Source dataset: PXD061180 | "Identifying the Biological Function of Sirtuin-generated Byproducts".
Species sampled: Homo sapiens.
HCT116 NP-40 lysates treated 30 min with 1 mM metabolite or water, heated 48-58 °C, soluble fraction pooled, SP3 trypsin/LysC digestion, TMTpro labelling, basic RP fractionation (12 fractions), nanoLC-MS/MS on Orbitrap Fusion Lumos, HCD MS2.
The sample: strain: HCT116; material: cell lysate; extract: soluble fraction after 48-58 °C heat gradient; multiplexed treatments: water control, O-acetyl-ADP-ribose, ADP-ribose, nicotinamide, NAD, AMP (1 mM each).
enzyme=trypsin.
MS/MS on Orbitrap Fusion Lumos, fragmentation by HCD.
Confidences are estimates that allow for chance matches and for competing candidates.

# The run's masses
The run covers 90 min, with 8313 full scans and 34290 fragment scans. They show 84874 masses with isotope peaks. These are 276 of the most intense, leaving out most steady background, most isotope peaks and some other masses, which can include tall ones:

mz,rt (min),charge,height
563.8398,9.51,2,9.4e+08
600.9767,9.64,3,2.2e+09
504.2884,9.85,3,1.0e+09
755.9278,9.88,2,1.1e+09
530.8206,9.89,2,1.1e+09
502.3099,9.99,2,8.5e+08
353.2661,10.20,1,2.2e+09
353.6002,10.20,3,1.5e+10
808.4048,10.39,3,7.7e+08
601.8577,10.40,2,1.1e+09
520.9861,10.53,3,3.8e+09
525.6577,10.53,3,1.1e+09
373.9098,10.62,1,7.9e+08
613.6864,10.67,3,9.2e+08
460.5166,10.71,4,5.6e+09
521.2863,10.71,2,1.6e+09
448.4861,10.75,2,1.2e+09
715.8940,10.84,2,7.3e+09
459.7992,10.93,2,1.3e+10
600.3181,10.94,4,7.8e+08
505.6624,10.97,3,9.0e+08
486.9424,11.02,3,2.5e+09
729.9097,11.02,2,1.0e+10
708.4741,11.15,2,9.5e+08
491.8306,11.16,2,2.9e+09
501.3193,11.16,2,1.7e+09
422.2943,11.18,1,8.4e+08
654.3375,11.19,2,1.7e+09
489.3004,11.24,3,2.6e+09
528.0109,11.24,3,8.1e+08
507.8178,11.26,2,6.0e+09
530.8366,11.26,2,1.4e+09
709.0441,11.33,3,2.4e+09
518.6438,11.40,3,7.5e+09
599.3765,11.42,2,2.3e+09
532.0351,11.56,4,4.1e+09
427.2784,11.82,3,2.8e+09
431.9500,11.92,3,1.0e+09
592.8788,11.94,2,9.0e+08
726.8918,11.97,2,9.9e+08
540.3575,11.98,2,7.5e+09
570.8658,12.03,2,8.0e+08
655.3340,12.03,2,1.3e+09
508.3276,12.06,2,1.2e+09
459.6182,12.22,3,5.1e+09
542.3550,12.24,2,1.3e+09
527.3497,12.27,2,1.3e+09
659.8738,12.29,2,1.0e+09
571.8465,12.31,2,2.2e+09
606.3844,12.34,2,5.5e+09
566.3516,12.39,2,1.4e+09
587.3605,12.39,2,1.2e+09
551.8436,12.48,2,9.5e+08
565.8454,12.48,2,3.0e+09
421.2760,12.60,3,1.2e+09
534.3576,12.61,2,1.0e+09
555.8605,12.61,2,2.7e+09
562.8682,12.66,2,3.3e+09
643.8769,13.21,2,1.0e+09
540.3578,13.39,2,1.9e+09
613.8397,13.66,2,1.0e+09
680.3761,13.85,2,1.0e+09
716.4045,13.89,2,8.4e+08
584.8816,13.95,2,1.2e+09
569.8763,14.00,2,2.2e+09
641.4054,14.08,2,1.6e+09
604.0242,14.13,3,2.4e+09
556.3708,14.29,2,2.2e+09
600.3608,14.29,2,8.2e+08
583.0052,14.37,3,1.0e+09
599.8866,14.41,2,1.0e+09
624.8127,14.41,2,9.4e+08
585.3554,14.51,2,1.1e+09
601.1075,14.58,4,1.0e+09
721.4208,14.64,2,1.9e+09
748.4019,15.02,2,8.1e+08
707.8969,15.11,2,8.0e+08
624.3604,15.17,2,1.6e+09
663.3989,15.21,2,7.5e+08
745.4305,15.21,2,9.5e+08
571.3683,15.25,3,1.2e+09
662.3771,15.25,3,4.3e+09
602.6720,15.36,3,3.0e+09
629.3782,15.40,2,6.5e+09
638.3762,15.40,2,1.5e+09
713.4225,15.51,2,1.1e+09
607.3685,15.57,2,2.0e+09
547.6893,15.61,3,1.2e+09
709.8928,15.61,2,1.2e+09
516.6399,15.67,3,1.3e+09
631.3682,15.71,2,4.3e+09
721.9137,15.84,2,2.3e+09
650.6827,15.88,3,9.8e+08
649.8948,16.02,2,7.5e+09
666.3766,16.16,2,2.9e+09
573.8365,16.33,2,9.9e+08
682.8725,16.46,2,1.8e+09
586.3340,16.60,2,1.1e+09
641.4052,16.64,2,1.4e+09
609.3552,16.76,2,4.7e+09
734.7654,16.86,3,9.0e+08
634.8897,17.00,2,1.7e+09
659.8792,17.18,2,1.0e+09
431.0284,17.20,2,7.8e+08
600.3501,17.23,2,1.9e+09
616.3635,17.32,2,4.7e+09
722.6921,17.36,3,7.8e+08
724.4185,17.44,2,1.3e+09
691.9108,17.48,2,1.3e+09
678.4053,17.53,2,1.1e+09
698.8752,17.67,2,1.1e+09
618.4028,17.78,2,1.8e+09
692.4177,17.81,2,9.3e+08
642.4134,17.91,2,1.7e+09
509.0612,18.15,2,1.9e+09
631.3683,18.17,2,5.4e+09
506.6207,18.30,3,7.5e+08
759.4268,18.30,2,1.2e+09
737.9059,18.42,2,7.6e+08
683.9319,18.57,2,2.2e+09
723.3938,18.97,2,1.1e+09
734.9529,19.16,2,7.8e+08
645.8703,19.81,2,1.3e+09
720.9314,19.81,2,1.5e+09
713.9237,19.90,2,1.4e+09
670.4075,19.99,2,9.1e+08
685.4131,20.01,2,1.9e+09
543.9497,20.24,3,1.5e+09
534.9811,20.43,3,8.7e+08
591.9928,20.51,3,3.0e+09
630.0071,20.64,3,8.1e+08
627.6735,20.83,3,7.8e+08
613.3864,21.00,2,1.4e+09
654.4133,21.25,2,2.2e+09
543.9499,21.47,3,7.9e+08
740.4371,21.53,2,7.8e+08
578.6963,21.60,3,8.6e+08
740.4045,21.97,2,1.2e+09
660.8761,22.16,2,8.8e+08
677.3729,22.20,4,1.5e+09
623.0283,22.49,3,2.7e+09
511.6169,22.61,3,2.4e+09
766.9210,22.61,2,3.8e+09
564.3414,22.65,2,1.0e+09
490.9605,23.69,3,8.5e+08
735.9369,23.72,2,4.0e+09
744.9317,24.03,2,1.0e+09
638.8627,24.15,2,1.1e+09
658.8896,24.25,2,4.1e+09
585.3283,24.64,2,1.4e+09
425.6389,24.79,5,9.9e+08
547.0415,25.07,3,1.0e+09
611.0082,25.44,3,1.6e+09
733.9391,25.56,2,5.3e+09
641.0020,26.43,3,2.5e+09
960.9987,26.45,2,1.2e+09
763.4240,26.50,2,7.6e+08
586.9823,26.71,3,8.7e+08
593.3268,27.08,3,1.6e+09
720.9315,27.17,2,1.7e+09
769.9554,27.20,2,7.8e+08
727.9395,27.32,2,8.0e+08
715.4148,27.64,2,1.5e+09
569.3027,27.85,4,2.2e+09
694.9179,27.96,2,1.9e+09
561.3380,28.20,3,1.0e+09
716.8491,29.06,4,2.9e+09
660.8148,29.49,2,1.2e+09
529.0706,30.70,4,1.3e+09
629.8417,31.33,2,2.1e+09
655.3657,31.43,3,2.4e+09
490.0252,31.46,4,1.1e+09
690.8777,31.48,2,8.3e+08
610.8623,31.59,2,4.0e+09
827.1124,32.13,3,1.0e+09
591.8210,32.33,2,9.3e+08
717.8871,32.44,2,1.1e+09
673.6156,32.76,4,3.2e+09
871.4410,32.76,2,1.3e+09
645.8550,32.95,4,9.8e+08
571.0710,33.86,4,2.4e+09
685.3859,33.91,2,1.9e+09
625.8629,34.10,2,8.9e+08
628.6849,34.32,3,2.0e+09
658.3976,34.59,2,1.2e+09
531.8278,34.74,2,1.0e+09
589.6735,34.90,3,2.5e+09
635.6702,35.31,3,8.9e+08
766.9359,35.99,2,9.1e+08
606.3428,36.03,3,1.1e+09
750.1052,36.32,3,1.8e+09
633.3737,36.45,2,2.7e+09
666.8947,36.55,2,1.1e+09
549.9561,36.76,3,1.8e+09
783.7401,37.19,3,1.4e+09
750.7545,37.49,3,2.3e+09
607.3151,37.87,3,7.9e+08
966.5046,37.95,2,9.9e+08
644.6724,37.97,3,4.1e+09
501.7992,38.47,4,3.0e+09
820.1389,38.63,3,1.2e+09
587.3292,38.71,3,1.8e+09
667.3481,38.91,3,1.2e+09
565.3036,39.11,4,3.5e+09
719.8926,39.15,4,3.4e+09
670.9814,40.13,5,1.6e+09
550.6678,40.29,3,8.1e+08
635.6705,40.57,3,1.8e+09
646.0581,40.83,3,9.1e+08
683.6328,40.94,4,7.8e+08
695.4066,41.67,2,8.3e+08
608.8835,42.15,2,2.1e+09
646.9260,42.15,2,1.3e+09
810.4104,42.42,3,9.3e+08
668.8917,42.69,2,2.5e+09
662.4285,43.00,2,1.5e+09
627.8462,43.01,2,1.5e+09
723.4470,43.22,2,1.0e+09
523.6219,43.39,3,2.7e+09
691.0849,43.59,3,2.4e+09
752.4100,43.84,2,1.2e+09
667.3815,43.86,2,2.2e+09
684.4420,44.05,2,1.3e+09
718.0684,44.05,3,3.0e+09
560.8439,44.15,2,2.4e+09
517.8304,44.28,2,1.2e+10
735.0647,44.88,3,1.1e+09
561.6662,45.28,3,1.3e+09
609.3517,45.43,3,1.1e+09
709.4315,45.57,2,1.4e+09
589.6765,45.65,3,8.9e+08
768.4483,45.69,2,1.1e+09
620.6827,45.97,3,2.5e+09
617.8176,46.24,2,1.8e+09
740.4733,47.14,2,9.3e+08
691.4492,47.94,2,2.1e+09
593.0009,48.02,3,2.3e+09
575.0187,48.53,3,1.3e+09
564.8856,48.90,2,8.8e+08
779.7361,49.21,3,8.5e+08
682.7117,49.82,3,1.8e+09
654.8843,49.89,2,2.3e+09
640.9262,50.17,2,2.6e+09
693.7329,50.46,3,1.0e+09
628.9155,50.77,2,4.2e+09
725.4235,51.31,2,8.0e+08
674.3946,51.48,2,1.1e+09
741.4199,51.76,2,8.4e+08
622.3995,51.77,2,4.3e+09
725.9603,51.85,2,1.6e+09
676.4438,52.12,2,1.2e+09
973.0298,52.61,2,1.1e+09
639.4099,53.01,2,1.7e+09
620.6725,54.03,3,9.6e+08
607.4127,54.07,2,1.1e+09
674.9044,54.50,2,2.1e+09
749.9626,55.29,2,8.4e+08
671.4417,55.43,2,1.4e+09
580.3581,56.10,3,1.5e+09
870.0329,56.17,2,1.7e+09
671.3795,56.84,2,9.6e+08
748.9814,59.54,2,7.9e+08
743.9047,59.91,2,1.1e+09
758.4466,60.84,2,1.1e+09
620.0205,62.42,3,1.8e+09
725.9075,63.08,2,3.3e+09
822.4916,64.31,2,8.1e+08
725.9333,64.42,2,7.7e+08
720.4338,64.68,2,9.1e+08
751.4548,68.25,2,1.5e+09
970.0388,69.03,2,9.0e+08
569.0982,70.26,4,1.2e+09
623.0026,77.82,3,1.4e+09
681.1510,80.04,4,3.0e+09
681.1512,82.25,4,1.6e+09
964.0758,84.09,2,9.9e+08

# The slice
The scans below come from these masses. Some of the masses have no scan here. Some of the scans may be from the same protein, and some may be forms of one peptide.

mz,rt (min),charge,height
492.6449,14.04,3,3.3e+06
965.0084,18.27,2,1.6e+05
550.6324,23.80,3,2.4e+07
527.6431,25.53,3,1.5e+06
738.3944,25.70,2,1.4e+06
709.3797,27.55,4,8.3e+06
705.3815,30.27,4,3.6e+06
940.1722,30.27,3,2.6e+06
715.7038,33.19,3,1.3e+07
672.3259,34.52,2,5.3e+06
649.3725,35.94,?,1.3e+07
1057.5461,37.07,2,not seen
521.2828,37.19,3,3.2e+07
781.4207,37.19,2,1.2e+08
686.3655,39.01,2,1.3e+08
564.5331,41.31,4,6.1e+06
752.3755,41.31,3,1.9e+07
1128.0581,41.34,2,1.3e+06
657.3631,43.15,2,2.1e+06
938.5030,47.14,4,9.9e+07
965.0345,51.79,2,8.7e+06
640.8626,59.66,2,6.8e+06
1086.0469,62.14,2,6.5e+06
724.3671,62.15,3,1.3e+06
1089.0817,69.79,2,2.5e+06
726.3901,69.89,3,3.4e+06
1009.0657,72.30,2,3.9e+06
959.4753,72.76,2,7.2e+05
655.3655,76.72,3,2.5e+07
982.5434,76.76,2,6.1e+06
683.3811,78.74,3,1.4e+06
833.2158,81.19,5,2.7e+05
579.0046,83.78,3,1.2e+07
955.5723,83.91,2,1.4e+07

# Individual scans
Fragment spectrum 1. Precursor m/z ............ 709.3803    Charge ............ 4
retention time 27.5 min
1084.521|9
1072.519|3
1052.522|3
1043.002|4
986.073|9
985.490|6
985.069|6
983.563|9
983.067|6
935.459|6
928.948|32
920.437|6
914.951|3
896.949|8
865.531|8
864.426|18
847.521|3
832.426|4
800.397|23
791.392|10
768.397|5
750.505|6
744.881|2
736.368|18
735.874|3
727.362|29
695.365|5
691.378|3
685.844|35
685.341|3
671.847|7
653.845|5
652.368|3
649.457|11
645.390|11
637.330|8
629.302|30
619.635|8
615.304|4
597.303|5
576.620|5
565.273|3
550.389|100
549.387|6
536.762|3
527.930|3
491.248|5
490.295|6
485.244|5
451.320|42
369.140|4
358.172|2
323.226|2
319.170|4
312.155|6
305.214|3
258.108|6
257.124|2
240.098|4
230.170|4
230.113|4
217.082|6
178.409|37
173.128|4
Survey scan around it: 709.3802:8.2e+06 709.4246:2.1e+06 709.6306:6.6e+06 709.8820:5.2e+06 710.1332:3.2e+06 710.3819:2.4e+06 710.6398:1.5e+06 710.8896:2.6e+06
Peak annotations: 217.082 -> internal DT, 230.113 -> internal TQ, 240.098 -> internal QE-H2O, 257.124 -> internal QQ, 258.108 -> internal QE, 305.214 -> whole tag, 358.172 -> internal TQQ, 451.320 -> y1+, 490.295 -> b3+, 536.762 -> b8++, 550.389 -> y2+, 565.273 -> b9++, 629.302 -> b10++, 637.330 -> b4+, 649.457 -> y3+, 685.844 -> b11++, 727.362 -> b12-H2O++, 736.368 -> b12++, 750.505 -> y4+, 791.392 -> b13-H2O++, 800.397 -> b13++, 847.521 -> y5-H2O+, 864.426 -> b14++, 865.531 -> y5+, 920.437 -> b15-NH3++, 928.948 -> b15++, 935.459 -> b7+, 985.490 -> b16++, 1043.002 -> b17++, 1072.519 -> b8+, 1084.521 -> b18-H2O++
Assignment: [TMTpro]-GAGM[Oxidation]P[Oxidation]GQHGQITQQELDTVVK[TMTpro], likely
Source protein: Protein ERGIC-53 (LMAN1, P49257), if the peptide is right

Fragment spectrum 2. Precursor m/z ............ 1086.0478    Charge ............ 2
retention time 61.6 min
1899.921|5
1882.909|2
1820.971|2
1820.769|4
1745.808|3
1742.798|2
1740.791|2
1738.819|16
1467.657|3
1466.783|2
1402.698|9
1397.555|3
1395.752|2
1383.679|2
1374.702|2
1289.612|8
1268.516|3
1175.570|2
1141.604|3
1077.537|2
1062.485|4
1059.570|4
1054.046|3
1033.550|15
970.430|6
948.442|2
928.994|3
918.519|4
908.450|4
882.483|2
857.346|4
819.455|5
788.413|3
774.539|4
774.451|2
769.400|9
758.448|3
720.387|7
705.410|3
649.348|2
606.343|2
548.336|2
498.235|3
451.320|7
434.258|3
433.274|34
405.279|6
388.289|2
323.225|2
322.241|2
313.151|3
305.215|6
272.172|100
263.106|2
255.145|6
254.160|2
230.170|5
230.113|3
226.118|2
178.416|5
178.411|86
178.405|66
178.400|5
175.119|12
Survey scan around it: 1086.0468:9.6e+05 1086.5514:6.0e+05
Peak annotations: 175.119 -> y1+, 254.160 -> y2-H2O+, 255.145 -> y2-NH3+, 272.172 -> y2+, 305.215 -> whole tag, 405.279 -> a1+, 433.274 -> b1+, 498.235 -> internal PVWD, 769.400 -> y6+, 788.413 -> b4+, 882.483 -> y7+, 948.442 -> b5+, 1062.485 -> b6+, 1077.537 -> prec-NH3++, 1175.570 -> b7+, 1289.612 -> b8+, 1374.702 -> a9+, 1383.679 -> y11+, 1402.698 -> b9+, 1738.819 -> y14+, 1882.909 -> b13-NH3+, 1899.921 -> b13+
Assignment: [TMTpro]-QPEEC[Carbamidomethyl]NLNLPVWDPR, confident
Source protein: Poly(A) polymerase alpha (PAPOLA, P51003)

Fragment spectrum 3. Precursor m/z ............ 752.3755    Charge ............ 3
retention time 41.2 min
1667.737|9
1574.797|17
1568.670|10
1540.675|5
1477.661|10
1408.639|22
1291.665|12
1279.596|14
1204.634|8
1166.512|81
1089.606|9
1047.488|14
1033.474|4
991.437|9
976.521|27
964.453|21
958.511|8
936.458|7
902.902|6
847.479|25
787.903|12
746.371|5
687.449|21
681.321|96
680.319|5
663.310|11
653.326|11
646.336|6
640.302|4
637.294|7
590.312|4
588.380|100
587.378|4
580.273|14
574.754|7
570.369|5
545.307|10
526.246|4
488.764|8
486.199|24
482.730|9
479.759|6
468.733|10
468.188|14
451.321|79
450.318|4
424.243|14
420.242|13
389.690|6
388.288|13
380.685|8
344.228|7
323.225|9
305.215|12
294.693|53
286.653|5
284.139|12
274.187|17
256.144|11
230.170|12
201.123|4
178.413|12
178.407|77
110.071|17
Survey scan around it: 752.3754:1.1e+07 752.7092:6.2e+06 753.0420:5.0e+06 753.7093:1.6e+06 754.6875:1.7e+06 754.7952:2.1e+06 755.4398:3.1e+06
Peak annotations: 110.071 -> H immonium, 256.144 -> internal PW-CO, 284.139 -> internal PW, 294.693 -> y2++, 305.215 -> whole tag, 344.228 -> y3++, 420.242 -> b1+, 424.243 -> y4++, 451.321 -> y1+, 479.759 -> y5-H2O++, 486.199 -> internal PWSD, 488.764 -> y5++, 545.307 -> y6++, 570.369 -> y2-H2O+, 580.273 -> b2+, 588.380 -> y2+, 646.336 -> y8++, 653.326 -> a3+, 663.310 -> b3-H2O+, 681.321 -> b3+, 687.449 -> y3+, 746.371 -> prec-H2O+++, 787.903 -> y10++, 847.479 -> y4+, 902.902 -> b12++, 936.458 -> a5+, 958.511 -> y5-H2O+, 964.453 -> b5+, 976.521 -> y5+, 1033.474 -> b6-H2O+, 1089.606 -> y6+, 1166.512 -> b7+, 1204.634 -> y7+, 1279.596 -> b8+, 1291.665 -> y8+, 1408.639 -> b9+, 1540.675 -> a10+, 1568.670 -> b10+, 1574.797 -> y10+, 1667.737 -> b11+
Assignment: [TMTpro]-DC[Carbamidomethyl]TPWSDIEC[Carbamidomethyl]VHK[TMTpro], confident
Source protein: Tumor necrosis factor receptor superfamily member 10B (TNFRSF10B, O14763) (or a close relative)

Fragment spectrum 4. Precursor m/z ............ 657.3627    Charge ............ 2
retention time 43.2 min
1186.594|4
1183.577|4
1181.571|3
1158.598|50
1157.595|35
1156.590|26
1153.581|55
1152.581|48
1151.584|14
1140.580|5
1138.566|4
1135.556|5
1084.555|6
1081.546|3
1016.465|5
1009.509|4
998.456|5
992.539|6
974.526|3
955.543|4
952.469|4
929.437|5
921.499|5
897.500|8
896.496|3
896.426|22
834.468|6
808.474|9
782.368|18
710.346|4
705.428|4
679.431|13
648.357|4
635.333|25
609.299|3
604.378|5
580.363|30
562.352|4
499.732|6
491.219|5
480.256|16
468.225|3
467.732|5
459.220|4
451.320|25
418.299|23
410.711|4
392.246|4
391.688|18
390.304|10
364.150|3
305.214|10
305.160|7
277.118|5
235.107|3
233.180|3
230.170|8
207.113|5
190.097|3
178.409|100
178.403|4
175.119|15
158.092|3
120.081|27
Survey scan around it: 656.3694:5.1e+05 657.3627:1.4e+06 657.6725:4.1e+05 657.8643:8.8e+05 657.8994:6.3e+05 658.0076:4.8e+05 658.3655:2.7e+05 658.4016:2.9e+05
Peak annotations: 120.081 -> F immonium, 158.092 -> y1-NH3+, 175.119 -> y1+, 305.160 -> y2-NH3+, 305.214 -> whole tag, 390.304 -> a1+, 418.299 -> b1+, 480.256 -> y4+, 604.378 -> b2+, 609.299 -> y5+, 648.357 -> prec-H2O++, 705.428 -> b3+, 710.346 -> y6+, 834.468 -> b4+, 896.426 -> y7+, 921.499 -> b5+, 974.526 -> b6-H2O+, 992.539 -> b6+
Assignment: [TMTpro]-IWTESAFR, confident
Source protein: Large ribosomal subunit protein uL4 (RPL4, P36578)

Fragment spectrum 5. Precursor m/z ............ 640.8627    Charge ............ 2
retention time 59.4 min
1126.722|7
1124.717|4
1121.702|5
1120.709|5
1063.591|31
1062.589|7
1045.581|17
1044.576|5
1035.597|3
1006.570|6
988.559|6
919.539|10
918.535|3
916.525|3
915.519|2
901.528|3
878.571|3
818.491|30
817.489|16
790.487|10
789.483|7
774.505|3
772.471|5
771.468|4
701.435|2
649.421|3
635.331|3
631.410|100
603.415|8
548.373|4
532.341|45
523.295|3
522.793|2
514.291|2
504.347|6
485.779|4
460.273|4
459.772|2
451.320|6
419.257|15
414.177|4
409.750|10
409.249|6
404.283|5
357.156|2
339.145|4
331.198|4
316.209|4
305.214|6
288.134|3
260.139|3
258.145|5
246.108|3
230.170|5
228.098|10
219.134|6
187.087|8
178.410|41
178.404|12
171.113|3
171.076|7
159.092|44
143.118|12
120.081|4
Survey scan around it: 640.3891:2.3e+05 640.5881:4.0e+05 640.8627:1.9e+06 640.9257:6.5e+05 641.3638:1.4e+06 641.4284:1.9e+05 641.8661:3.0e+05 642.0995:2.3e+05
Peak annotations: 143.118 -> internal GI-CO, 159.092 -> W immonium, 171.113 -> internal GI, 219.134 -> y2+, 228.098 -> internal TSG-H2O, 246.108 -> internal TSG, 258.145 -> y3-H2O+, 260.139 -> internal WT-CO, 288.134 -> internal WT, 305.214 -> whole tag, 419.257 -> b1+, 504.347 -> a2+, 532.341 -> b2+, 603.415 -> a3+, 631.410 -> b3+, 817.489 -> b4+, 918.535 -> b5+, 1044.576 -> b7-H2O+, 1062.589 -> b7+
Assignment: [TMTpro]-NLVWTSGIS, confident
Source protein: Eukaryotic translation initiation factor 3 subunit L (EIF3L, Q9Y262)

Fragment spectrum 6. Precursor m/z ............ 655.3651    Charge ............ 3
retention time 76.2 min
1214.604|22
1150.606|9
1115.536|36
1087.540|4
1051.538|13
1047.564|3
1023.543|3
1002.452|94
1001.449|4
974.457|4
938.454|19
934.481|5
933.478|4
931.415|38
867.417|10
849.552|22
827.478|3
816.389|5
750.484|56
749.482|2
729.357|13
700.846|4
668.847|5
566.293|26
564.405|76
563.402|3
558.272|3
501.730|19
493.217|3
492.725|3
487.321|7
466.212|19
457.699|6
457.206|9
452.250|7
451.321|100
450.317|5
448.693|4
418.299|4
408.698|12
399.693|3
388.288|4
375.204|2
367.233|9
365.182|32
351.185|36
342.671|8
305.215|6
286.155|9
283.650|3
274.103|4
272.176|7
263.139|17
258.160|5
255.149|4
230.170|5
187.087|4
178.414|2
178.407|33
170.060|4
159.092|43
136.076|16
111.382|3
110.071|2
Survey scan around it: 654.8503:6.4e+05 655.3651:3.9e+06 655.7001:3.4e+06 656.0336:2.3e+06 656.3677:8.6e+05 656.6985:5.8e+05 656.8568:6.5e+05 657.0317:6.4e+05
Peak annotations: 136.076 -> Y immonium, 159.092 -> W immonium, 258.160 -> internal VW-CO, 274.103 -> internal SDA, 286.155 -> internal VW, 305.215 -> whole tag, 367.233 -> y3-NH3++, 451.321 -> y1+, 452.250 -> b1+, 564.405 -> y2+, 566.293 -> b2+, 729.357 -> b3+, 750.484 -> y3+, 816.389 -> b4+, 849.552 -> y4+, 867.417 -> b5-CH4SO+, 931.415 -> b5+, 938.454 -> b6-CH4SO+, 974.457 -> a6+, 1002.452 -> b6+, 1051.538 -> b7-CH4SO+, 1087.540 -> a7+, 1115.536 -> b7+, 1150.606 -> b8-CH4SO+, 1214.604 -> b8+
Assignment: [TMTpro]-M[Oxidation]NYSDAIVWLK[TMTpro], confident
Source protein: Asparagine--tRNA ligase, cytoplasmic (NARS1, O43776)

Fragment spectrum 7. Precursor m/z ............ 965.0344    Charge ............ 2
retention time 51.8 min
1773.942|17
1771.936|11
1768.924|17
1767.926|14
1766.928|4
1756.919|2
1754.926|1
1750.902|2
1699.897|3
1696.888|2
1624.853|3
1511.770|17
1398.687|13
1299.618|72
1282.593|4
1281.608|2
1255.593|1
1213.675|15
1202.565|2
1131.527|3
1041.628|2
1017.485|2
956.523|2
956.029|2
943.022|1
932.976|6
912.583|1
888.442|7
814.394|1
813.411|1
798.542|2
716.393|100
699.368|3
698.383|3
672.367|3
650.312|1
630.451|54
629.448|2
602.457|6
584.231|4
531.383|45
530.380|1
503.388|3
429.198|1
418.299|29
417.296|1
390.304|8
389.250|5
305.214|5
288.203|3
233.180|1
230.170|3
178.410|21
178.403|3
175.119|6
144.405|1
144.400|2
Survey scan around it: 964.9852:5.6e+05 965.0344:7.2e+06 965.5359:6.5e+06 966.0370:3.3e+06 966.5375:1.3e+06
Peak annotations: 175.119 -> y1+, 288.203 -> y2+, 305.214 -> whole tag, 389.250 -> y3+, 390.304 -> a1+, 418.299 -> b1+, 429.198 -> internal PTET, 503.388 -> a2+, 531.383 -> b2+, 584.231 -> internal PANEGD, 602.457 -> a3+, 630.451 -> b3+, 650.312 -> y12++, 698.383 -> y6-H2O+, 699.368 -> y6-NH3+, 716.393 -> y6+, 798.542 -> b5+, 813.411 -> y7-H2O+, 814.394 -> y7-NH3+, 888.442 -> y8+, 912.583 -> b6+, 956.029 -> prec-H2O++, 956.523 -> prec-NH3++, 1017.485 -> y9+, 1041.628 -> b7+, 1131.527 -> y10+, 1202.565 -> y11+, 1213.675 -> b9+, 1281.608 -> y12-H2O+, 1282.593 -> y12-NH3+, 1299.618 -> y12+, 1398.687 -> y13+, 1511.770 -> y14+
Assignment: [TMTpro]-LLVPANEGDPTETLR, confident
Source protein: Tumor necrosis factor receptor superfamily member 10B (TNFRSF10B, O14763)

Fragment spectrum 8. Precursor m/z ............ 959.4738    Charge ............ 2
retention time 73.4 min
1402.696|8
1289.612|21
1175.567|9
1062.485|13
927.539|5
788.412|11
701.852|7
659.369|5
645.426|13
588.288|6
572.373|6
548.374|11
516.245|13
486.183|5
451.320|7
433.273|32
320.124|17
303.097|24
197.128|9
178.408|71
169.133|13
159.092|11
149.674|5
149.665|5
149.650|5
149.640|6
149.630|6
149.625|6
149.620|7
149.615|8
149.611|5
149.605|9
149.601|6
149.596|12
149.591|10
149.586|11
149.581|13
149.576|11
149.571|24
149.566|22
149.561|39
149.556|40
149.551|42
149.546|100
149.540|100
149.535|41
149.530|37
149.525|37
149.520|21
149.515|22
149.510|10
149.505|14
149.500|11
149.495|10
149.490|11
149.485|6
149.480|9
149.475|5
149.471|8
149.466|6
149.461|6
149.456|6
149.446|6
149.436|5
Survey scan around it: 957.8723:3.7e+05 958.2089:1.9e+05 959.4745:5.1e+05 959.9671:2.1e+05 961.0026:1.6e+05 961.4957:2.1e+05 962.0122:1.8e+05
Against scan 2, this peptide measures about 253.15 Da lighter. Recurring here: that scan's b1+, b4+, b6+, b7+, b8+ and b9+. Shifted by that mass: scan 2's y6+ to 516.245 (y4+ here).
Peak annotations: 159.092 -> W immonium, 320.124 -> y2+, 433.273 -> b1+, 516.245 -> y4+, 659.369 -> b3+, 788.412 -> b4+, 1062.485 -> b6+, 1175.567 -> b7+, 1289.612 -> b8+, 1402.696 -> b9+
Assignment: [TMTpro]-QPEEC[Carbamidomethyl]NLNLPVWD, probable
Source protein: Poly(A) polymerase alpha (PAPOLA, P51003)

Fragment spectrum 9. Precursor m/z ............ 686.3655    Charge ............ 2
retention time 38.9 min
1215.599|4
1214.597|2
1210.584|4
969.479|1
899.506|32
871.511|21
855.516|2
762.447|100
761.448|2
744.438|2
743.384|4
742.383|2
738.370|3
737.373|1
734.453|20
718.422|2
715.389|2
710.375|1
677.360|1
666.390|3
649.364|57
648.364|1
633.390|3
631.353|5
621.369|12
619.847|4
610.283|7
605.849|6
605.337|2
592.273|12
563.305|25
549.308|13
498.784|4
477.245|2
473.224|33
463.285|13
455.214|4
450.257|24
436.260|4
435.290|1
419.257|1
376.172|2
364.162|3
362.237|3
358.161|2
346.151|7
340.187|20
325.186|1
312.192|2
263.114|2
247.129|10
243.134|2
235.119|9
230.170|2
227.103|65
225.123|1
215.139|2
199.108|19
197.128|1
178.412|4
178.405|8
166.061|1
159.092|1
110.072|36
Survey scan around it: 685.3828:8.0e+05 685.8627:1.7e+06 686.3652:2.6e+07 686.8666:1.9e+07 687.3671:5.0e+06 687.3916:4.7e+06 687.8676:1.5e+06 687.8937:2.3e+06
Peak annotations: 110.072 -> H immonium, 159.092 -> W immonium, 199.108 -> internal PE-CO, 215.139 -> internal EI-CO, 225.123 -> internal EI-H2O, 227.103 -> internal PE, 235.119 -> internal HP, 243.134 -> internal EI, 247.129 -> y2+, 340.187 -> internal PEI, 346.151 -> internal HPE-H2O, 358.161 -> y3-H2O+, 362.237 -> b1+, 364.162 -> internal HPE, 376.172 -> y3+, 435.290 -> a2+, 450.257 -> b5++, 455.214 -> y4-H2O+, 463.285 -> b2+, 473.224 -> y4+, 477.245 -> internal IHPE, 498.784 -> b6++, 563.305 -> b7++, 592.273 -> y5-H2O+, 610.283 -> y5+, 619.847 -> b8++, 621.369 -> a3+, 631.353 -> b3-H2O+, 649.364 -> b3+, 677.360 -> prec-H2O++, 734.453 -> a4+, 744.438 -> b4-H2O+, 762.447 -> b4+, 871.511 -> a5+, 899.506 -> b5+
Assignment: [TMTpro]-GTWIHPEID, confident
Source protein: Calreticulin (CALR, P27797)

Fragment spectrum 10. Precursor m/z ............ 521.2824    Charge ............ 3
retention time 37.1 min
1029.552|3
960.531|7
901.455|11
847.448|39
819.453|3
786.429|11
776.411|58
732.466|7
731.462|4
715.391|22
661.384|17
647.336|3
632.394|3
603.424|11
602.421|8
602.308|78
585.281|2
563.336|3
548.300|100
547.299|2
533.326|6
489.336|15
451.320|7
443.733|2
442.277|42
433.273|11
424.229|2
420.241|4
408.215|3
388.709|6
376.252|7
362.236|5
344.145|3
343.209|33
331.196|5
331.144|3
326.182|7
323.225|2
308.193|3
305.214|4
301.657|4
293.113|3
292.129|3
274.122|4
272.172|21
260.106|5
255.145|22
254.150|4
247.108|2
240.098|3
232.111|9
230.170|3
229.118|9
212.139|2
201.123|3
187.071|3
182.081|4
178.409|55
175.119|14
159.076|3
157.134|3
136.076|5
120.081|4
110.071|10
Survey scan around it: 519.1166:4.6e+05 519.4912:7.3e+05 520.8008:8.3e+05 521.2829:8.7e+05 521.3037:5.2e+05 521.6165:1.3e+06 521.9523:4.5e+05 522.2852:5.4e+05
Peak annotations: 159.076 -> internal AD-CO, 175.119 -> y1+, 187.071 -> internal AD, 201.123 -> internal DI-CO, 229.118 -> internal DI, 232.111 -> internal C[Carbamidomethyl]V-CO, 255.145 -> y2-NH3+, 260.106 -> internal C[Carbamidomethyl]V, 272.172 -> y2+, 274.122 -> internal LC[Carbamidomethyl], 301.657 -> y5++, 305.214 -> whole tag, 326.182 -> y3-NH3+, 331.144 -> internal C[Carbamidomethyl]VA, 343.209 -> y3+, 344.145 -> internal DID, 362.236 -> b1+, 433.273 -> b2+, 442.277 -> y4+, 548.300 -> b3+, 585.281 -> y5-NH3+, 602.308 -> y5+, 661.384 -> b4+, 715.391 -> y6+, 776.411 -> b5+, 786.429 -> y7+, 819.453 -> a6+, 847.448 -> b6+, 901.455 -> y8+, 960.531 -> b7+
Assignment: [TMTpro]-GADIDALC[Carbamidomethyl]VAPR, confident
Source protein: Poly(A) polymerase alpha (PAPOLA, P51003) (or a close relative)

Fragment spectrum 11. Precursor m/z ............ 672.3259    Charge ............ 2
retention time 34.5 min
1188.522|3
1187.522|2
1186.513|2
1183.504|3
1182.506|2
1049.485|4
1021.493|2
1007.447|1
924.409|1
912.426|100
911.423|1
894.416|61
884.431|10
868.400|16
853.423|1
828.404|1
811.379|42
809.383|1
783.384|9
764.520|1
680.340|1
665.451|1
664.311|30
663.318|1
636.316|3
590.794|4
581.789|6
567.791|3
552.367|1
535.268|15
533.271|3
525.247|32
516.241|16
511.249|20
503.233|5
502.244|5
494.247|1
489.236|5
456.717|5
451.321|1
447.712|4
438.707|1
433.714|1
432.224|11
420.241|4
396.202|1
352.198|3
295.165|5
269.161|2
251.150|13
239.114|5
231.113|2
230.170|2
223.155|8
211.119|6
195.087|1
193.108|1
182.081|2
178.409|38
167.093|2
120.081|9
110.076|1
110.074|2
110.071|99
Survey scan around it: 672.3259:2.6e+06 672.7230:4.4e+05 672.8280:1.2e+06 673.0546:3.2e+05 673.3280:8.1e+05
Peak annotations: 110.071 -> H immonium, 120.081 -> F immonium, 182.081 -> y1+, 211.119 -> internal TH-CO, 223.155 -> internal HL-CO, 239.114 -> internal TH, 251.150 -> internal HL, 295.165 -> y2+, 352.198 -> internal THL, 420.241 -> b1+, 432.224 -> y3+, 516.241 -> b6-H2O++, 525.247 -> b6++, 533.271 -> y4+, 535.268 -> b2+, 581.789 -> b7++, 636.316 -> a3+, 663.318 -> prec-H2O++, 664.311 -> b3+, 680.340 -> y5+, 783.384 -> a4+, 809.383 -> y6+, 811.379 -> b4+, 884.431 -> a5+, 894.416 -> b5-H2O+, 912.426 -> b5+, 924.409 -> y7+, 1021.493 -> a6+, 1049.485 -> b6+
Assignment: [TMTpro]-DDEFTHLY, confident
Source protein: Calreticulin (CALR, P27797)

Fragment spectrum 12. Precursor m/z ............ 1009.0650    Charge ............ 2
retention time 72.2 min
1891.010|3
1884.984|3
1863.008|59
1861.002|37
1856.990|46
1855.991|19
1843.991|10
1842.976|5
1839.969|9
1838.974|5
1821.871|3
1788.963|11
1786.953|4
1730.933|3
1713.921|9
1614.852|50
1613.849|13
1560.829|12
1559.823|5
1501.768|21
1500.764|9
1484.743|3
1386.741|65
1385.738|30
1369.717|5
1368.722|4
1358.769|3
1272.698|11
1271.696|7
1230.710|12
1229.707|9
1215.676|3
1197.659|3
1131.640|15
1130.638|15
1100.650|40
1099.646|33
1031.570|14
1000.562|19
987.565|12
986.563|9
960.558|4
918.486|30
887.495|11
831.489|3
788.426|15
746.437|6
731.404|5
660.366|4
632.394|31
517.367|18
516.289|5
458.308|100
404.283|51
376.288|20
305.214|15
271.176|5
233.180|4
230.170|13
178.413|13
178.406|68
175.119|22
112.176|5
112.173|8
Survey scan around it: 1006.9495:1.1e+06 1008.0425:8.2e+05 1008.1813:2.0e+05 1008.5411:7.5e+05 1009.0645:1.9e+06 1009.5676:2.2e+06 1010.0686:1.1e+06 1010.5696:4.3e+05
Peak annotations: 175.119 -> y1+, 271.176 -> y2-NH3+, 305.214 -> whole tag, 376.288 -> a1+, 404.283 -> b1+, 458.308 -> y4+, 517.367 -> b2+, 632.394 -> b3+, 660.366 -> y6+, 731.404 -> y7+, 746.437 -> b4+, 788.426 -> y8+, 887.495 -> y9+, 918.486 -> b6+, 986.563 -> y10+, 1000.562 -> prec-NH3++, 1031.570 -> b7+, 1099.646 -> y11+, 1100.650 -> y11+ isotope, 1130.638 -> b8+, 1131.640 -> b8+ isotope, 1229.707 -> b9+, 1230.710 -> b9+ isotope, 1271.696 -> y13+, 1368.722 -> y14-NH3+, 1369.717 -> y14-NH3+ isotope, 1385.738 -> y14+, 1500.764 -> y15+, 1559.823 -> b13+, 1613.849 -> y16+
Assignment: [TMTpro]-VLDNGDIVVGASDGIIR, confident
Source protein: Phospholipase A-2-activating protein (PLAA, Q9Y263)

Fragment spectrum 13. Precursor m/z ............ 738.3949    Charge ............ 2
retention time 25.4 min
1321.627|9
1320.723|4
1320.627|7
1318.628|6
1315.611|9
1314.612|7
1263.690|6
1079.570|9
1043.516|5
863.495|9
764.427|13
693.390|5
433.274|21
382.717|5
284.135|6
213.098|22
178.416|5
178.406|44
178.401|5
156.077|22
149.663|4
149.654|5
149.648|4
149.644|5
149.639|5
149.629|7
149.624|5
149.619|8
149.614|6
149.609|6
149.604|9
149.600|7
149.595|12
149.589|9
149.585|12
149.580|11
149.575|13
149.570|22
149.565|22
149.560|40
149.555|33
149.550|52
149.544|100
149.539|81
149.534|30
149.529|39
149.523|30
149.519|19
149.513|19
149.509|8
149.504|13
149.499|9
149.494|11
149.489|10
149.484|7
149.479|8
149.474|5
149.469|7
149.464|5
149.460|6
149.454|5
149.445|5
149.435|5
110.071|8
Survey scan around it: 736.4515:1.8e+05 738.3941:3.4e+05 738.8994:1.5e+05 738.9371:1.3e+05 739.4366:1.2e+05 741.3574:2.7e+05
Peak annotations: 110.071 -> H immonium, 156.077 -> y1+, 213.098 -> y2+, 284.135 -> y3+, 433.274 -> b1+, 693.390 -> b3+, 764.427 -> b4+, 863.495 -> b5+, 1043.516 -> y10+, 1079.570 -> b7+, 1263.690 -> b9+, 1320.723 -> b10+
Assignment: [TMTpro]-QPYAVSELAGH, probable
Source protein: Large ribosomal subunit protein uL4 (RPL4, P36578)

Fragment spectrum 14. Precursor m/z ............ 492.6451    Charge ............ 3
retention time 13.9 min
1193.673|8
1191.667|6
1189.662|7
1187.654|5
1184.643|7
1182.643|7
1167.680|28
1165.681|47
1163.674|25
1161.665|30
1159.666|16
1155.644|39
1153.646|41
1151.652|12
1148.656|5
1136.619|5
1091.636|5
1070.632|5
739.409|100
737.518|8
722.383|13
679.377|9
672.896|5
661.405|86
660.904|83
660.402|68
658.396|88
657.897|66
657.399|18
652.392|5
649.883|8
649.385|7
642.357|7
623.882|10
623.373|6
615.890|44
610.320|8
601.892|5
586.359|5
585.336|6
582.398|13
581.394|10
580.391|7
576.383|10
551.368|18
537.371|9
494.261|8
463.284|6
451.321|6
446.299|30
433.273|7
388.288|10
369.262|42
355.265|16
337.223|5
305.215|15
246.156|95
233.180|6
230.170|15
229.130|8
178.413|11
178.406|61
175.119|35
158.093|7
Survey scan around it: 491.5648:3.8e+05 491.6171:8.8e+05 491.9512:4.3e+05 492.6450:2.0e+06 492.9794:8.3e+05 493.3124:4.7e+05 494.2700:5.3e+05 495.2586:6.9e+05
Peak annotations: 158.093 -> y1-NH3+, 175.119 -> y1+, 229.130 -> y2-NH3+, 246.156 -> y2+, 305.215 -> whole tag, 369.262 -> b1++, 446.299 -> b3++, 494.261 -> internal PGPLE, 551.368 -> b5++, 585.336 -> y5+, 615.890 -> b6++, 642.357 -> y6+, 722.383 -> y7-NH3+, 737.518 -> b1+, 739.409 -> y7+
Assignment: [TMTpro]-K[TMTpro]PGPLEAR, confident
Source protein: Phostensin (PPP1R18, Q6NYC8)

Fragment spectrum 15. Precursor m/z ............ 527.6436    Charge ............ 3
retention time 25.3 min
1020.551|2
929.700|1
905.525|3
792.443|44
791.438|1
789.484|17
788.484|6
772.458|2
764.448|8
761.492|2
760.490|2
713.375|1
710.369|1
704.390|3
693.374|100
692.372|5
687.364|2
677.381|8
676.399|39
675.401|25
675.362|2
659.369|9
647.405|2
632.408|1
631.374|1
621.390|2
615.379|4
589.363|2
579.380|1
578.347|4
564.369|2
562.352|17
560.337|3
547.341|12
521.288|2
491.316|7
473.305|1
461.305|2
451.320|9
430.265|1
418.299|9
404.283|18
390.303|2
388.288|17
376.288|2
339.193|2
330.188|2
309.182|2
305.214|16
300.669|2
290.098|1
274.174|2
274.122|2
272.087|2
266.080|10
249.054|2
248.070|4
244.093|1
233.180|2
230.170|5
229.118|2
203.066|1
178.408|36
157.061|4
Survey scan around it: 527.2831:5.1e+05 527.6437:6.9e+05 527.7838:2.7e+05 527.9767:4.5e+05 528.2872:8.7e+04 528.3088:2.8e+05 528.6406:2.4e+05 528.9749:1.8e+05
Peak annotations: 203.066 -> internal SD, 272.087 -> internal SSD-H2O, 290.098 -> internal SSD, 305.214 -> whole tag, 330.188 -> y3-NH3++, 376.288 -> a1+, 404.283 -> b1+, 451.320 -> y1+, 473.305 -> b2-H2O+, 491.316 -> b2+, 560.337 -> b3-H2O+, 562.352 -> y2-NH3+, 578.347 -> b3+, 579.380 -> y2+, 659.369 -> y3-NH3+, 675.362 -> b4-H2O+, 676.399 -> y3+, 693.374 -> b4+, 764.448 -> a5+, 772.458 -> y4-NH3+, 789.484 -> y4+, 792.443 -> b5+, 905.525 -> b6+
Assignment: [TMTpro]-VSSDVID[Dehydrated]QK[TMTpro], probable
Source protein: Eukaryotic translation initiation factor 3 subunit L (EIF3L, Q9Y262)

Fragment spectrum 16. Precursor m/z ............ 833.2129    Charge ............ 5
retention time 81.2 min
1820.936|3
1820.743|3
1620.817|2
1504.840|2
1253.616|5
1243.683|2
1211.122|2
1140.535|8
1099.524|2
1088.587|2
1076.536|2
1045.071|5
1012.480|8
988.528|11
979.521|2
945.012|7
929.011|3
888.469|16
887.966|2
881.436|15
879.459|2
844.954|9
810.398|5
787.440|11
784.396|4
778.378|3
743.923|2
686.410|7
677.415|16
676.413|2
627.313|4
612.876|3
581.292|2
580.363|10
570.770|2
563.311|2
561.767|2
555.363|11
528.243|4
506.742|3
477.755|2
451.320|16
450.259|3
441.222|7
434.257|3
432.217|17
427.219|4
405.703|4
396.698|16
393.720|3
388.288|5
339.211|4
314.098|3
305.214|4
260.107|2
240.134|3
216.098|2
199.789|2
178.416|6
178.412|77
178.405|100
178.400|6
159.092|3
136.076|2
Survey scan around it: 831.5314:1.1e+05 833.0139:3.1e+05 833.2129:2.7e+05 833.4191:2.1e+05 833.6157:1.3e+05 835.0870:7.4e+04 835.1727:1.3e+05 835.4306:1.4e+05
Peak annotations: 159.092 -> W immonium, 305.214 -> whole tag, 339.211 -> y3++, 434.257 -> b1+, 451.320 -> y1+, 555.363 -> y4++, 580.363 -> y2+, 581.292 -> b2+, 612.876 -> y5++, 677.415 -> y3+, 686.410 -> y6++, 743.923 -> y7++, 787.440 -> y8++, 810.398 -> b4+, 844.954 -> y9++, 879.459 -> y10-H2O++, 881.436 -> b5+, 888.469 -> y10++, 945.012 -> y11++, 979.521 -> y12-H2O++, 988.528 -> y12++, 1012.480 -> b6+, 1045.071 -> y13++, 1076.536 -> b7-CH4SO+, 1088.587 -> y14++, 1140.535 -> b7+, 1253.616 -> b8+
Assignment: [TMTpro]-EM[Oxidation]QTAMQISQSWDESLSLSDSDFDK[TMTpro]PEK[TMTpro] selected as M+1, likely; else [TMTpro]-EM[Oxidation]QTAMQISQ[Deamidated]SWDESLSLSDSDFDK[TMTpro]PEK[TMTpro], unlikely
Either deamidation, or the instrument picked a heavier isotope.
Source protein: PABIR family member 2 (PABIR2, Q7Z309)

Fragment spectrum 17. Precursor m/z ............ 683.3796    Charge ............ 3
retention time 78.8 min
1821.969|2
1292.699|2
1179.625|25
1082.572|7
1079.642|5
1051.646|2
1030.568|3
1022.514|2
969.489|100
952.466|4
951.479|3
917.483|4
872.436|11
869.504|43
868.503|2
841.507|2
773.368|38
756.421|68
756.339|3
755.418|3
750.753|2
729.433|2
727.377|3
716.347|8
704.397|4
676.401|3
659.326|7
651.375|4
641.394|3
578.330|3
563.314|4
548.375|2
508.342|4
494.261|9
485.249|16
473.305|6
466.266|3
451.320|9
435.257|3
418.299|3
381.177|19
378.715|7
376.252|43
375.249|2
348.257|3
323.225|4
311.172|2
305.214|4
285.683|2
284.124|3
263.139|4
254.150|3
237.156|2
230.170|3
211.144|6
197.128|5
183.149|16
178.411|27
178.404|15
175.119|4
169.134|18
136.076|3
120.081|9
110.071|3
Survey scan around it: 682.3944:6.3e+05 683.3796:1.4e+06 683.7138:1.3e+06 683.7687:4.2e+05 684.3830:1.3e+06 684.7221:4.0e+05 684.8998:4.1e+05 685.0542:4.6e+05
Peak annotations: 169.134 -> internal PV-CO, 175.119 -> y1+, 183.149 -> internal LP-CO, 197.128 -> internal PV, 211.144 -> internal LP, 254.150 -> internal PVG, 284.124 -> internal PAD, 305.214 -> whole tag, 311.172 -> internal PVGG, 348.257 -> a1+, 376.252 -> b1+, 381.177 -> internal PPAD, 473.305 -> b2+, 485.249 -> y10++, 494.261 -> internal PPADL, 641.394 -> b4+, 659.326 -> y6+, 716.347 -> y7+, 756.339 -> y8-NH3+, 756.421 -> b5+, 773.368 -> y8+, 841.507 -> a6+, 869.504 -> b6+, 872.436 -> y9+, 951.479 -> y10-H2O+, 952.466 -> y10-NH3+, 969.489 -> y10+, 1051.646 -> a8+, 1079.642 -> b8+, 1082.572 -> y11+, 1179.625 -> y12+, 1292.699 -> y13+
Assignment: [TMTpro]-APPADLPLPVGGPGGWSR, confident
Source protein: PH domain leucine-rich repeat-containing protein phosphatase 1 (PHLPP1, O60346)

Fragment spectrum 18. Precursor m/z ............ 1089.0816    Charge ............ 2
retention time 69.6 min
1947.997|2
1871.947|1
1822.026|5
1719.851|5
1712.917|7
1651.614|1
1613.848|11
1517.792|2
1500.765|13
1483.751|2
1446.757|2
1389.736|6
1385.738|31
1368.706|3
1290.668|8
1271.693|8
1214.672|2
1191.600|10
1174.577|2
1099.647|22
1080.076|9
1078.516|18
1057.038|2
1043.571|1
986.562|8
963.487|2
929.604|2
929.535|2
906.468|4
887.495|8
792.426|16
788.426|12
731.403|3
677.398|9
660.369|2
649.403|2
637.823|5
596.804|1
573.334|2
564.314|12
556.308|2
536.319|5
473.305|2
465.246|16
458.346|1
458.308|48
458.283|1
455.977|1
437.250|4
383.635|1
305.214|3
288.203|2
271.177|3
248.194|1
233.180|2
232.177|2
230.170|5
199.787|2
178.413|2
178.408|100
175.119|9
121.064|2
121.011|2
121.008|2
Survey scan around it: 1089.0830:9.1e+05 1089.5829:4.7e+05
Relative to scan 12, the neutral mass is about 160.03 Da heavier. Recurring here: that scan's y8+, y9+, y10+, y11+, y13+, y14+, y15+ and y16+. Moved by the same mass: scan 12's b1+ to 564.314 (b2+ here), b2+ to 677.398 (b3+ here), b3+ to 792.426 (b4+ here), b4+ to 906.468 (b5+ here), b6+ to 1078.516 (b7+ here).
Peak annotations: 175.119 -> y1+, 271.177 -> y2-NH3+, 288.203 -> y2+, 305.214 -> whole tag, 437.250 -> a1+, 458.308 -> y4+, 465.246 -> b1+, 536.319 -> a2+, 556.308 -> y5-NH3+, 564.314 -> b2+, 573.334 -> y5+, 649.403 -> a3+, 660.369 -> y6+, 677.398 -> b3+, 731.403 -> y7+, 788.426 -> y8+, 792.426 -> b4+, 887.495 -> y9+, 906.468 -> b5+, 963.487 -> b6+, 986.562 -> y10+, 1078.516 -> b7+, 1080.076 -> prec-H2O++, 1099.647 -> y11+, 1174.577 -> b8-NH3+, 1191.600 -> b8+, 1214.672 -> y12+, 1271.693 -> y13+, 1290.668 -> b9+, 1368.706 -> y14-NH3+, 1385.738 -> y14+, 1389.736 -> b10+, 1446.757 -> b11+, 1483.751 -> y15-NH3+, 1500.765 -> y15+, 1517.792 -> b12+, 1613.848 -> y16+, 1712.917 -> y17+, 1719.851 -> b14+, 1871.947 -> b16-H2O+
Assignment: [TMTpro]-C[Carbamidomethyl]VLDNGDIVVGASDGIIR, confident
Source protein: Phospholipase A-2-activating protein (PLAA, Q9Y263)

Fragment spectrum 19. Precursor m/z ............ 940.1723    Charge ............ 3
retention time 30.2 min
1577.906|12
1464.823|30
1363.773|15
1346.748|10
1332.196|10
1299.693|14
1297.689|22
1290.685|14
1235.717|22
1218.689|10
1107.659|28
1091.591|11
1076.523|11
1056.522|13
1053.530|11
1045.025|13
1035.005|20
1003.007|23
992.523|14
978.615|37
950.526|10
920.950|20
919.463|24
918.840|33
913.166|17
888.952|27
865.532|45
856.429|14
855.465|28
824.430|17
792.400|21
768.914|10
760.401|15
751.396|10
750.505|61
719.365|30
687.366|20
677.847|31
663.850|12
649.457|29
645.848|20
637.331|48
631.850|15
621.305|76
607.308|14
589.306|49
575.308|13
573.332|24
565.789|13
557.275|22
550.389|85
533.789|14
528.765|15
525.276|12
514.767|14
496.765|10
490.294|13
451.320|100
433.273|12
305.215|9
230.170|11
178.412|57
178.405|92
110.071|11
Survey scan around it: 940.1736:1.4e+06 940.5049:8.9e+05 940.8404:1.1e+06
Peak annotations: 110.071 -> H immonium, 305.215 -> whole tag, 433.273 -> b2+, 451.320 -> y1+, 490.294 -> b3+, 528.765 -> b8++, 550.389 -> y2+, 557.275 -> b9++, 573.332 -> b4-CH4SO+, 621.305 -> b10++, 637.331 -> b4+, 649.457 -> y3+, 677.847 -> b11++, 719.365 -> b12-H2O++, 750.505 -> y4+, 792.400 -> b13++, 855.465 -> b7-CH4SO+, 856.429 -> b14++, 865.532 -> y5+, 918.840 -> prec-CH4SO+++, 919.463 -> b7+, 920.950 -> b15++, 950.526 -> y14++, 978.615 -> y6+, 992.523 -> b8-CH4SO+, 1035.005 -> b17++, 1056.522 -> b8+, 1076.523 -> b18-H2O++, 1091.591 -> y17++, 1107.659 -> y7+, 1218.689 -> y8-NH3+, 1235.717 -> y8+, 1290.685 -> b11-CH4SO+, 1346.748 -> y9-NH3+, 1363.773 -> y9+, 1464.823 -> y10+, 1577.906 -> y11+
Assignment: [TMTpro]-GAGM[Oxidation]PGQHGQITQQELDTVVK[TMTpro], confident
Source protein: Protein ERGIC-53 (LMAN1, P49257)

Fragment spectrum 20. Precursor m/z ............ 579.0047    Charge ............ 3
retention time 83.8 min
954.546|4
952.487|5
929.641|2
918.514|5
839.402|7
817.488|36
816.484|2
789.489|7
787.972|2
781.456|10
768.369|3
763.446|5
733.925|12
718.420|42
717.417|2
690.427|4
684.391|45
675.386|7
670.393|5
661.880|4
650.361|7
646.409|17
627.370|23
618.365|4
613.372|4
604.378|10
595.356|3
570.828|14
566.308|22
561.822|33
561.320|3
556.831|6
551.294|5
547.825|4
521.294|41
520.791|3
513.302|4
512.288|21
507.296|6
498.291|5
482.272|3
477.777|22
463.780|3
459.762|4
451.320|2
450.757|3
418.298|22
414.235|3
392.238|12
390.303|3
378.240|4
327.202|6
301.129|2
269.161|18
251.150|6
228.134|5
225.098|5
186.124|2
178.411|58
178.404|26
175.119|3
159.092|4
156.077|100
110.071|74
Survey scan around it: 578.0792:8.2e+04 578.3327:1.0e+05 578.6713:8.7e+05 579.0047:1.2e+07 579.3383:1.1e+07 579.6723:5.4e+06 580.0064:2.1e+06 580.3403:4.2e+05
Peak annotations: 110.071 -> H immonium, 156.077 -> y1+, 159.092 -> W immonium, 225.098 -> internal HS, 228.134 -> internal LN, 251.150 -> y2-H2O+, 269.161 -> y2+, 301.129 -> internal WN, 327.202 -> internal VLN, 390.303 -> a1+, 414.235 -> internal SVLN, 418.298 -> b1+, 450.757 -> y8-H2O++, 459.762 -> y8++, 477.777 -> b5++, 482.272 -> y4+, 512.288 -> b6-H2O++, 521.294 -> b6++, 561.822 -> b7-H2O++, 570.828 -> b7++, 595.356 -> y5+, 604.378 -> b2+, 618.365 -> b8-H2O++, 627.370 -> b8++, 675.386 -> b9-H2O++, 684.391 -> b9++, 690.427 -> a3+, 718.420 -> b3+, 733.925 -> b10++, 763.446 -> y7-H2O+, 781.456 -> y7+, 789.489 -> a4+, 817.488 -> b4+, 918.514 -> y8+, 954.546 -> b5+
Assignment: [TMTpro]-IWNVHSVLNVLH, confident
Source protein: Eukaryotic translation initiation factor 3 subunit L (EIF3L, Q9Y262)

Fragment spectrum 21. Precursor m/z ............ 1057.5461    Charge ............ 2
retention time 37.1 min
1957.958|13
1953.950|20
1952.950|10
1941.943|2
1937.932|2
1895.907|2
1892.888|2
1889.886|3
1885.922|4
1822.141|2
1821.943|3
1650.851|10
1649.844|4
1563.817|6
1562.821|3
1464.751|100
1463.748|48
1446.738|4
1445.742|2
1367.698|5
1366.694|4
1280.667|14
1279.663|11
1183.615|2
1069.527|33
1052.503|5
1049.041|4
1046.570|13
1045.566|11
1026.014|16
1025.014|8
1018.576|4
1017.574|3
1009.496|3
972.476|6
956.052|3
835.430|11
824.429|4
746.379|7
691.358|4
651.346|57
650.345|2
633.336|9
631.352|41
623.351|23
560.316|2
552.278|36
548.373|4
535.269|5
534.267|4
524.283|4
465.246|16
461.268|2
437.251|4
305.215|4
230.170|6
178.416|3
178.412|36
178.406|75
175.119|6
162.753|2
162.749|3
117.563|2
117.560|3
Peak annotations: 175.119 -> y1+, 305.215 -> whole tag, 437.251 -> a1+, 465.246 -> b1+, 524.283 -> a2+, 534.267 -> b2-H2O+, 535.269 -> y11++, 552.278 -> b2+, 560.316 -> y6+, 623.351 -> a3+, 631.352 -> y7+, 633.336 -> b3-H2O+, 651.346 -> b3+, 746.379 -> y8+, 835.430 -> b5+, 972.476 -> y10+, 1017.574 -> a7+, 1018.576 -> a7+ isotope, 1045.566 -> b7+, 1046.570 -> b7+ isotope, 1049.041 -> prec-NH3++, 1052.503 -> y11-NH3+, 1069.527 -> y11+, 1279.663 -> y13+, 1280.667 -> y13+ isotope, 1366.694 -> y14+, 1367.698 -> y14+ isotope, 1445.742 -> y15-H2O+, 1446.738 -> y15-H2O+ isotope, 1463.748 -> y15+, 1562.821 -> y16+, 1649.844 -> y17+
Assignment: [TMTpro]-C[Carbamidomethyl]SVPSPLPPEDAGTGGLR, confident
Source protein: Phostensin (PPP1R18, Q6NYC8)

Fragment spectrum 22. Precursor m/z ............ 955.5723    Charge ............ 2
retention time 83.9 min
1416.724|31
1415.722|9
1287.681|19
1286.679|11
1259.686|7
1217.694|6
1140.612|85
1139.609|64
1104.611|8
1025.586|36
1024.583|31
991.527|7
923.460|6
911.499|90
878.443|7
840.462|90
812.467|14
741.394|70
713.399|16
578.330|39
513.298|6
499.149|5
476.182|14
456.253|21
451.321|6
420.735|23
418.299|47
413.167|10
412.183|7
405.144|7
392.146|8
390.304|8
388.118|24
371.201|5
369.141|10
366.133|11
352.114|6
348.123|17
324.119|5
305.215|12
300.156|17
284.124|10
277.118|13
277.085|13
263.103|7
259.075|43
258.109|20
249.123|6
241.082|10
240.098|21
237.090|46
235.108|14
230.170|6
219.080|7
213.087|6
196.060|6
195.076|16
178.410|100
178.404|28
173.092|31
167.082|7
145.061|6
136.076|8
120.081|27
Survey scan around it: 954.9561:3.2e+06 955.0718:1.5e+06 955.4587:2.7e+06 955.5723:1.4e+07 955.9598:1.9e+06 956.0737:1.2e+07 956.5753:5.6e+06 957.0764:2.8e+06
Peak annotations: 305.215 -> whole tag, 390.304 -> a1+, 418.299 -> b1+, 451.321 -> y1+, 878.443 -> b5+, 991.527 -> b6+, 1104.611 -> b7+, 1217.694 -> b8+
Assignment: [TMTpro]-LTEDDLILLEK[TMTpro], probable
Source protein: Phospholipase A-2-activating protein (PLAA, Q9Y263)

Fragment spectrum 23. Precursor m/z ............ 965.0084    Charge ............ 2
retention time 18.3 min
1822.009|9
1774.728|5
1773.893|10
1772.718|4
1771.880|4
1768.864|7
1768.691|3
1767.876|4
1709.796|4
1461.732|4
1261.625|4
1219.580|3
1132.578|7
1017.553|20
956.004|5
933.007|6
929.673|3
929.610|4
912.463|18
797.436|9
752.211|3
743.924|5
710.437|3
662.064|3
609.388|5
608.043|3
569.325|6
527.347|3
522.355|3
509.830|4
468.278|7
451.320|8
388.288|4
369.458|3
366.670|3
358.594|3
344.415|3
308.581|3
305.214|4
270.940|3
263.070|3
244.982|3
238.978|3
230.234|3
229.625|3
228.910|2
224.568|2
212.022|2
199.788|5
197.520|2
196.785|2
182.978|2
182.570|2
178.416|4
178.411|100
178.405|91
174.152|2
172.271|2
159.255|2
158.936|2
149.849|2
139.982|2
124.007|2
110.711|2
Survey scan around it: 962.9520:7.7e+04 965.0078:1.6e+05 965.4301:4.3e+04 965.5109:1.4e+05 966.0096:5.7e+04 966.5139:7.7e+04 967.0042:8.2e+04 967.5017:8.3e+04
Peak annotations: 305.214 -> whole tag, 451.320 -> y1+, 468.278 -> b1+, 522.355 -> y2+, 569.325 -> b2+, 609.388 -> y3+, 710.437 -> y4+, 797.436 -> b4+, 912.463 -> b5+, 956.004 -> prec-H2O++, 1017.553 -> y7+, 1132.578 -> y8+, 1219.580 -> b8+, 1261.625 -> y9+, 1461.732 -> y11+
Assignment: [TMTpro]-YTVEN[Deamidated]GYSTSAK[TMTpro], confident
Source protein: DNA polymerase delta catalytic subunit (POLD1, P28340)

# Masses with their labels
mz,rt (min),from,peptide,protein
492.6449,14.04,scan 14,[TMTpro]-K[TMTpro]PGPLEAR,PPP1R18
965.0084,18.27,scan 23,[TMTpro]-YTVEN[Deamidated]GYSTSAK[TMTpro],POLD1
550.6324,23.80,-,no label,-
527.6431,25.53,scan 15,[TMTpro]-VSSDVID[Dehydrated]QK[TMTpro],EIF3L
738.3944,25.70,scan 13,[TMTpro]-QPYAVSELAGH,RPL4
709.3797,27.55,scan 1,[TMTpro]-GAGM[Oxidation]P[Oxidation]GQHGQITQQELDTVVK[TMTpro] (uncertain),"LMAN1, if the peptide is right"
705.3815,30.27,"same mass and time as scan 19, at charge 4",[TMTpro]-GAGM[Oxidation]PGQHGQITQQELDTVVK[TMTpro],LMAN1
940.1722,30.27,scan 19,[TMTpro]-GAGM[Oxidation]PGQHGQITQQELDTVVK[TMTpro],LMAN1
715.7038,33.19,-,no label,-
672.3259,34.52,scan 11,[TMTpro]-DDEFTHLY,CALR
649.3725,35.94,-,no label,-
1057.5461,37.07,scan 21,[TMTpro]-C[Carbamidomethyl]SVPSPLPPEDAGTGGLR,PPP1R18
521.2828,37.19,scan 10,[TMTpro]-GADIDALC[Carbamidomethyl]VAPR,PAPOLA (or a close relative)
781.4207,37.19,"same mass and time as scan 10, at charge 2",[TMTpro]-GADIDALC[Carbamidomethyl]VAPR,PAPOLA (or a close relative)
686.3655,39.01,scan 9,[TMTpro]-GTWIHPEID,CALR
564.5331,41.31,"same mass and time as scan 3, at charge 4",[TMTpro]-DC[Carbamidomethyl]TPWSDIEC[Carbamidomethyl]VHK[TMTpro],TNFRSF10B (or a close relative)
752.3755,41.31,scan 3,[TMTpro]-DC[Carbamidomethyl]TPWSDIEC[Carbamidomethyl]VHK[TMTpro],TNFRSF10B (or a close relative)
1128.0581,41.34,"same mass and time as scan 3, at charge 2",[TMTpro]-DC[Carbamidomethyl]TPWSDIEC[Carbamidomethyl]VHK[TMTpro],TNFRSF10B (or a close relative)
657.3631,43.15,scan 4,[TMTpro]-IWTESAFR,RPL4
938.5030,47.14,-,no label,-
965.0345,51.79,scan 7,[TMTpro]-LLVPANEGDPTETLR,TNFRSF10B
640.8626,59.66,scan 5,[TMTpro]-NLVWTSGIS,EIF3L
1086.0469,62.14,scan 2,[TMTpro]-QPEEC[Carbamidomethyl]NLNLPVWDPR,PAPOLA
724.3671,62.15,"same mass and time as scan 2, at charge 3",[TMTpro]-QPEEC[Carbamidomethyl]NLNLPVWDPR,PAPOLA
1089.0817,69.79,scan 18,[TMTpro]-C[Carbamidomethyl]VLDNGDIVVGASDGIIR,PLAA
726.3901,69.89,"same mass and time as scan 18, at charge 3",[TMTpro]-C[Carbamidomethyl]VLDNGDIVVGASDGIIR,PLAA
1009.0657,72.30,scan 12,[TMTpro]-VLDNGDIVVGASDGIIR,PLAA
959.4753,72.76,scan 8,[TMTpro]-QPEEC[Carbamidomethyl]NLNLPVWD,PAPOLA
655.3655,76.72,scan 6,[TMTpro]-M[Oxidation]NYSDAIVWLK[TMTpro],NARS1
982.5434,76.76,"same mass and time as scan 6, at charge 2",[TMTpro]-M[Oxidation]NYSDAIVWLK[TMTpro],NARS1
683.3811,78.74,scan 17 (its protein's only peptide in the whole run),[TMTpro]-APPADLPLPVGGPGGWSR,PHLPP1 (rests on one peptide)
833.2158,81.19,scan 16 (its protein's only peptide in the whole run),[TMTpro]-EM[Oxidation]QTAMQISQSWDESLSLSDSDFDK[TMTpro]PEK[TMTpro] selected as M+1 (uncertain),PABIR2 (rests on one peptide)
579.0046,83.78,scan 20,[TMTpro]-IWNVHSVLNVLH,EIF3L
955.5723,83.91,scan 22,[TMTpro]-LTEDDLILLEK[TMTpro],PLAA

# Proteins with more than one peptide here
- Scans 2, 8 and 10: 3 peptides of Poly(A) polymerase alpha (PAPOLA, P51003). These scans cover residues 111-122 and 289-303 of its 745 residues. 1 of the peptides could also come from a close relative.
- Scans 3 and 7: 2 peptides of Tumor necrosis factor receptor superfamily member 10B (TNFRSF10B, O14763). These scans cover residues 169-181 and 325-339 of its 440 residues. 1 of the peptides could also come from a close relative.
- Scans 4 and 13: 2 peptides of Large ribosomal subunit protein uL4 (RPL4, P36578). These scans cover residues 50-60 and 251-258 of its 427 residues.
- Scans 5, 15 and 20: 3 peptides of Eukaryotic translation initiation factor 3 subunit L (EIF3L, Q9Y262). These scans cover residues 79-87, 221-232 and 499-507 of its 564 residues.
- Scans 9 and 11: 2 peptides of Calreticulin (CALR, P27797). These scans cover residues 165-172 and 287-295 of its 417 residues.
- Scans 12, 18 and 22: 3 peptides of Phospholipase A-2-activating protein (PLAA, Q9Y263). These scans cover residues 278-295 and 568-578 of its 795 residues.
- Scans 14 and 21: 2 peptides of Phostensin (PPP1R18, Q6NYC8). These scans cover residues 113-120 and 397-414 of its 613 residues.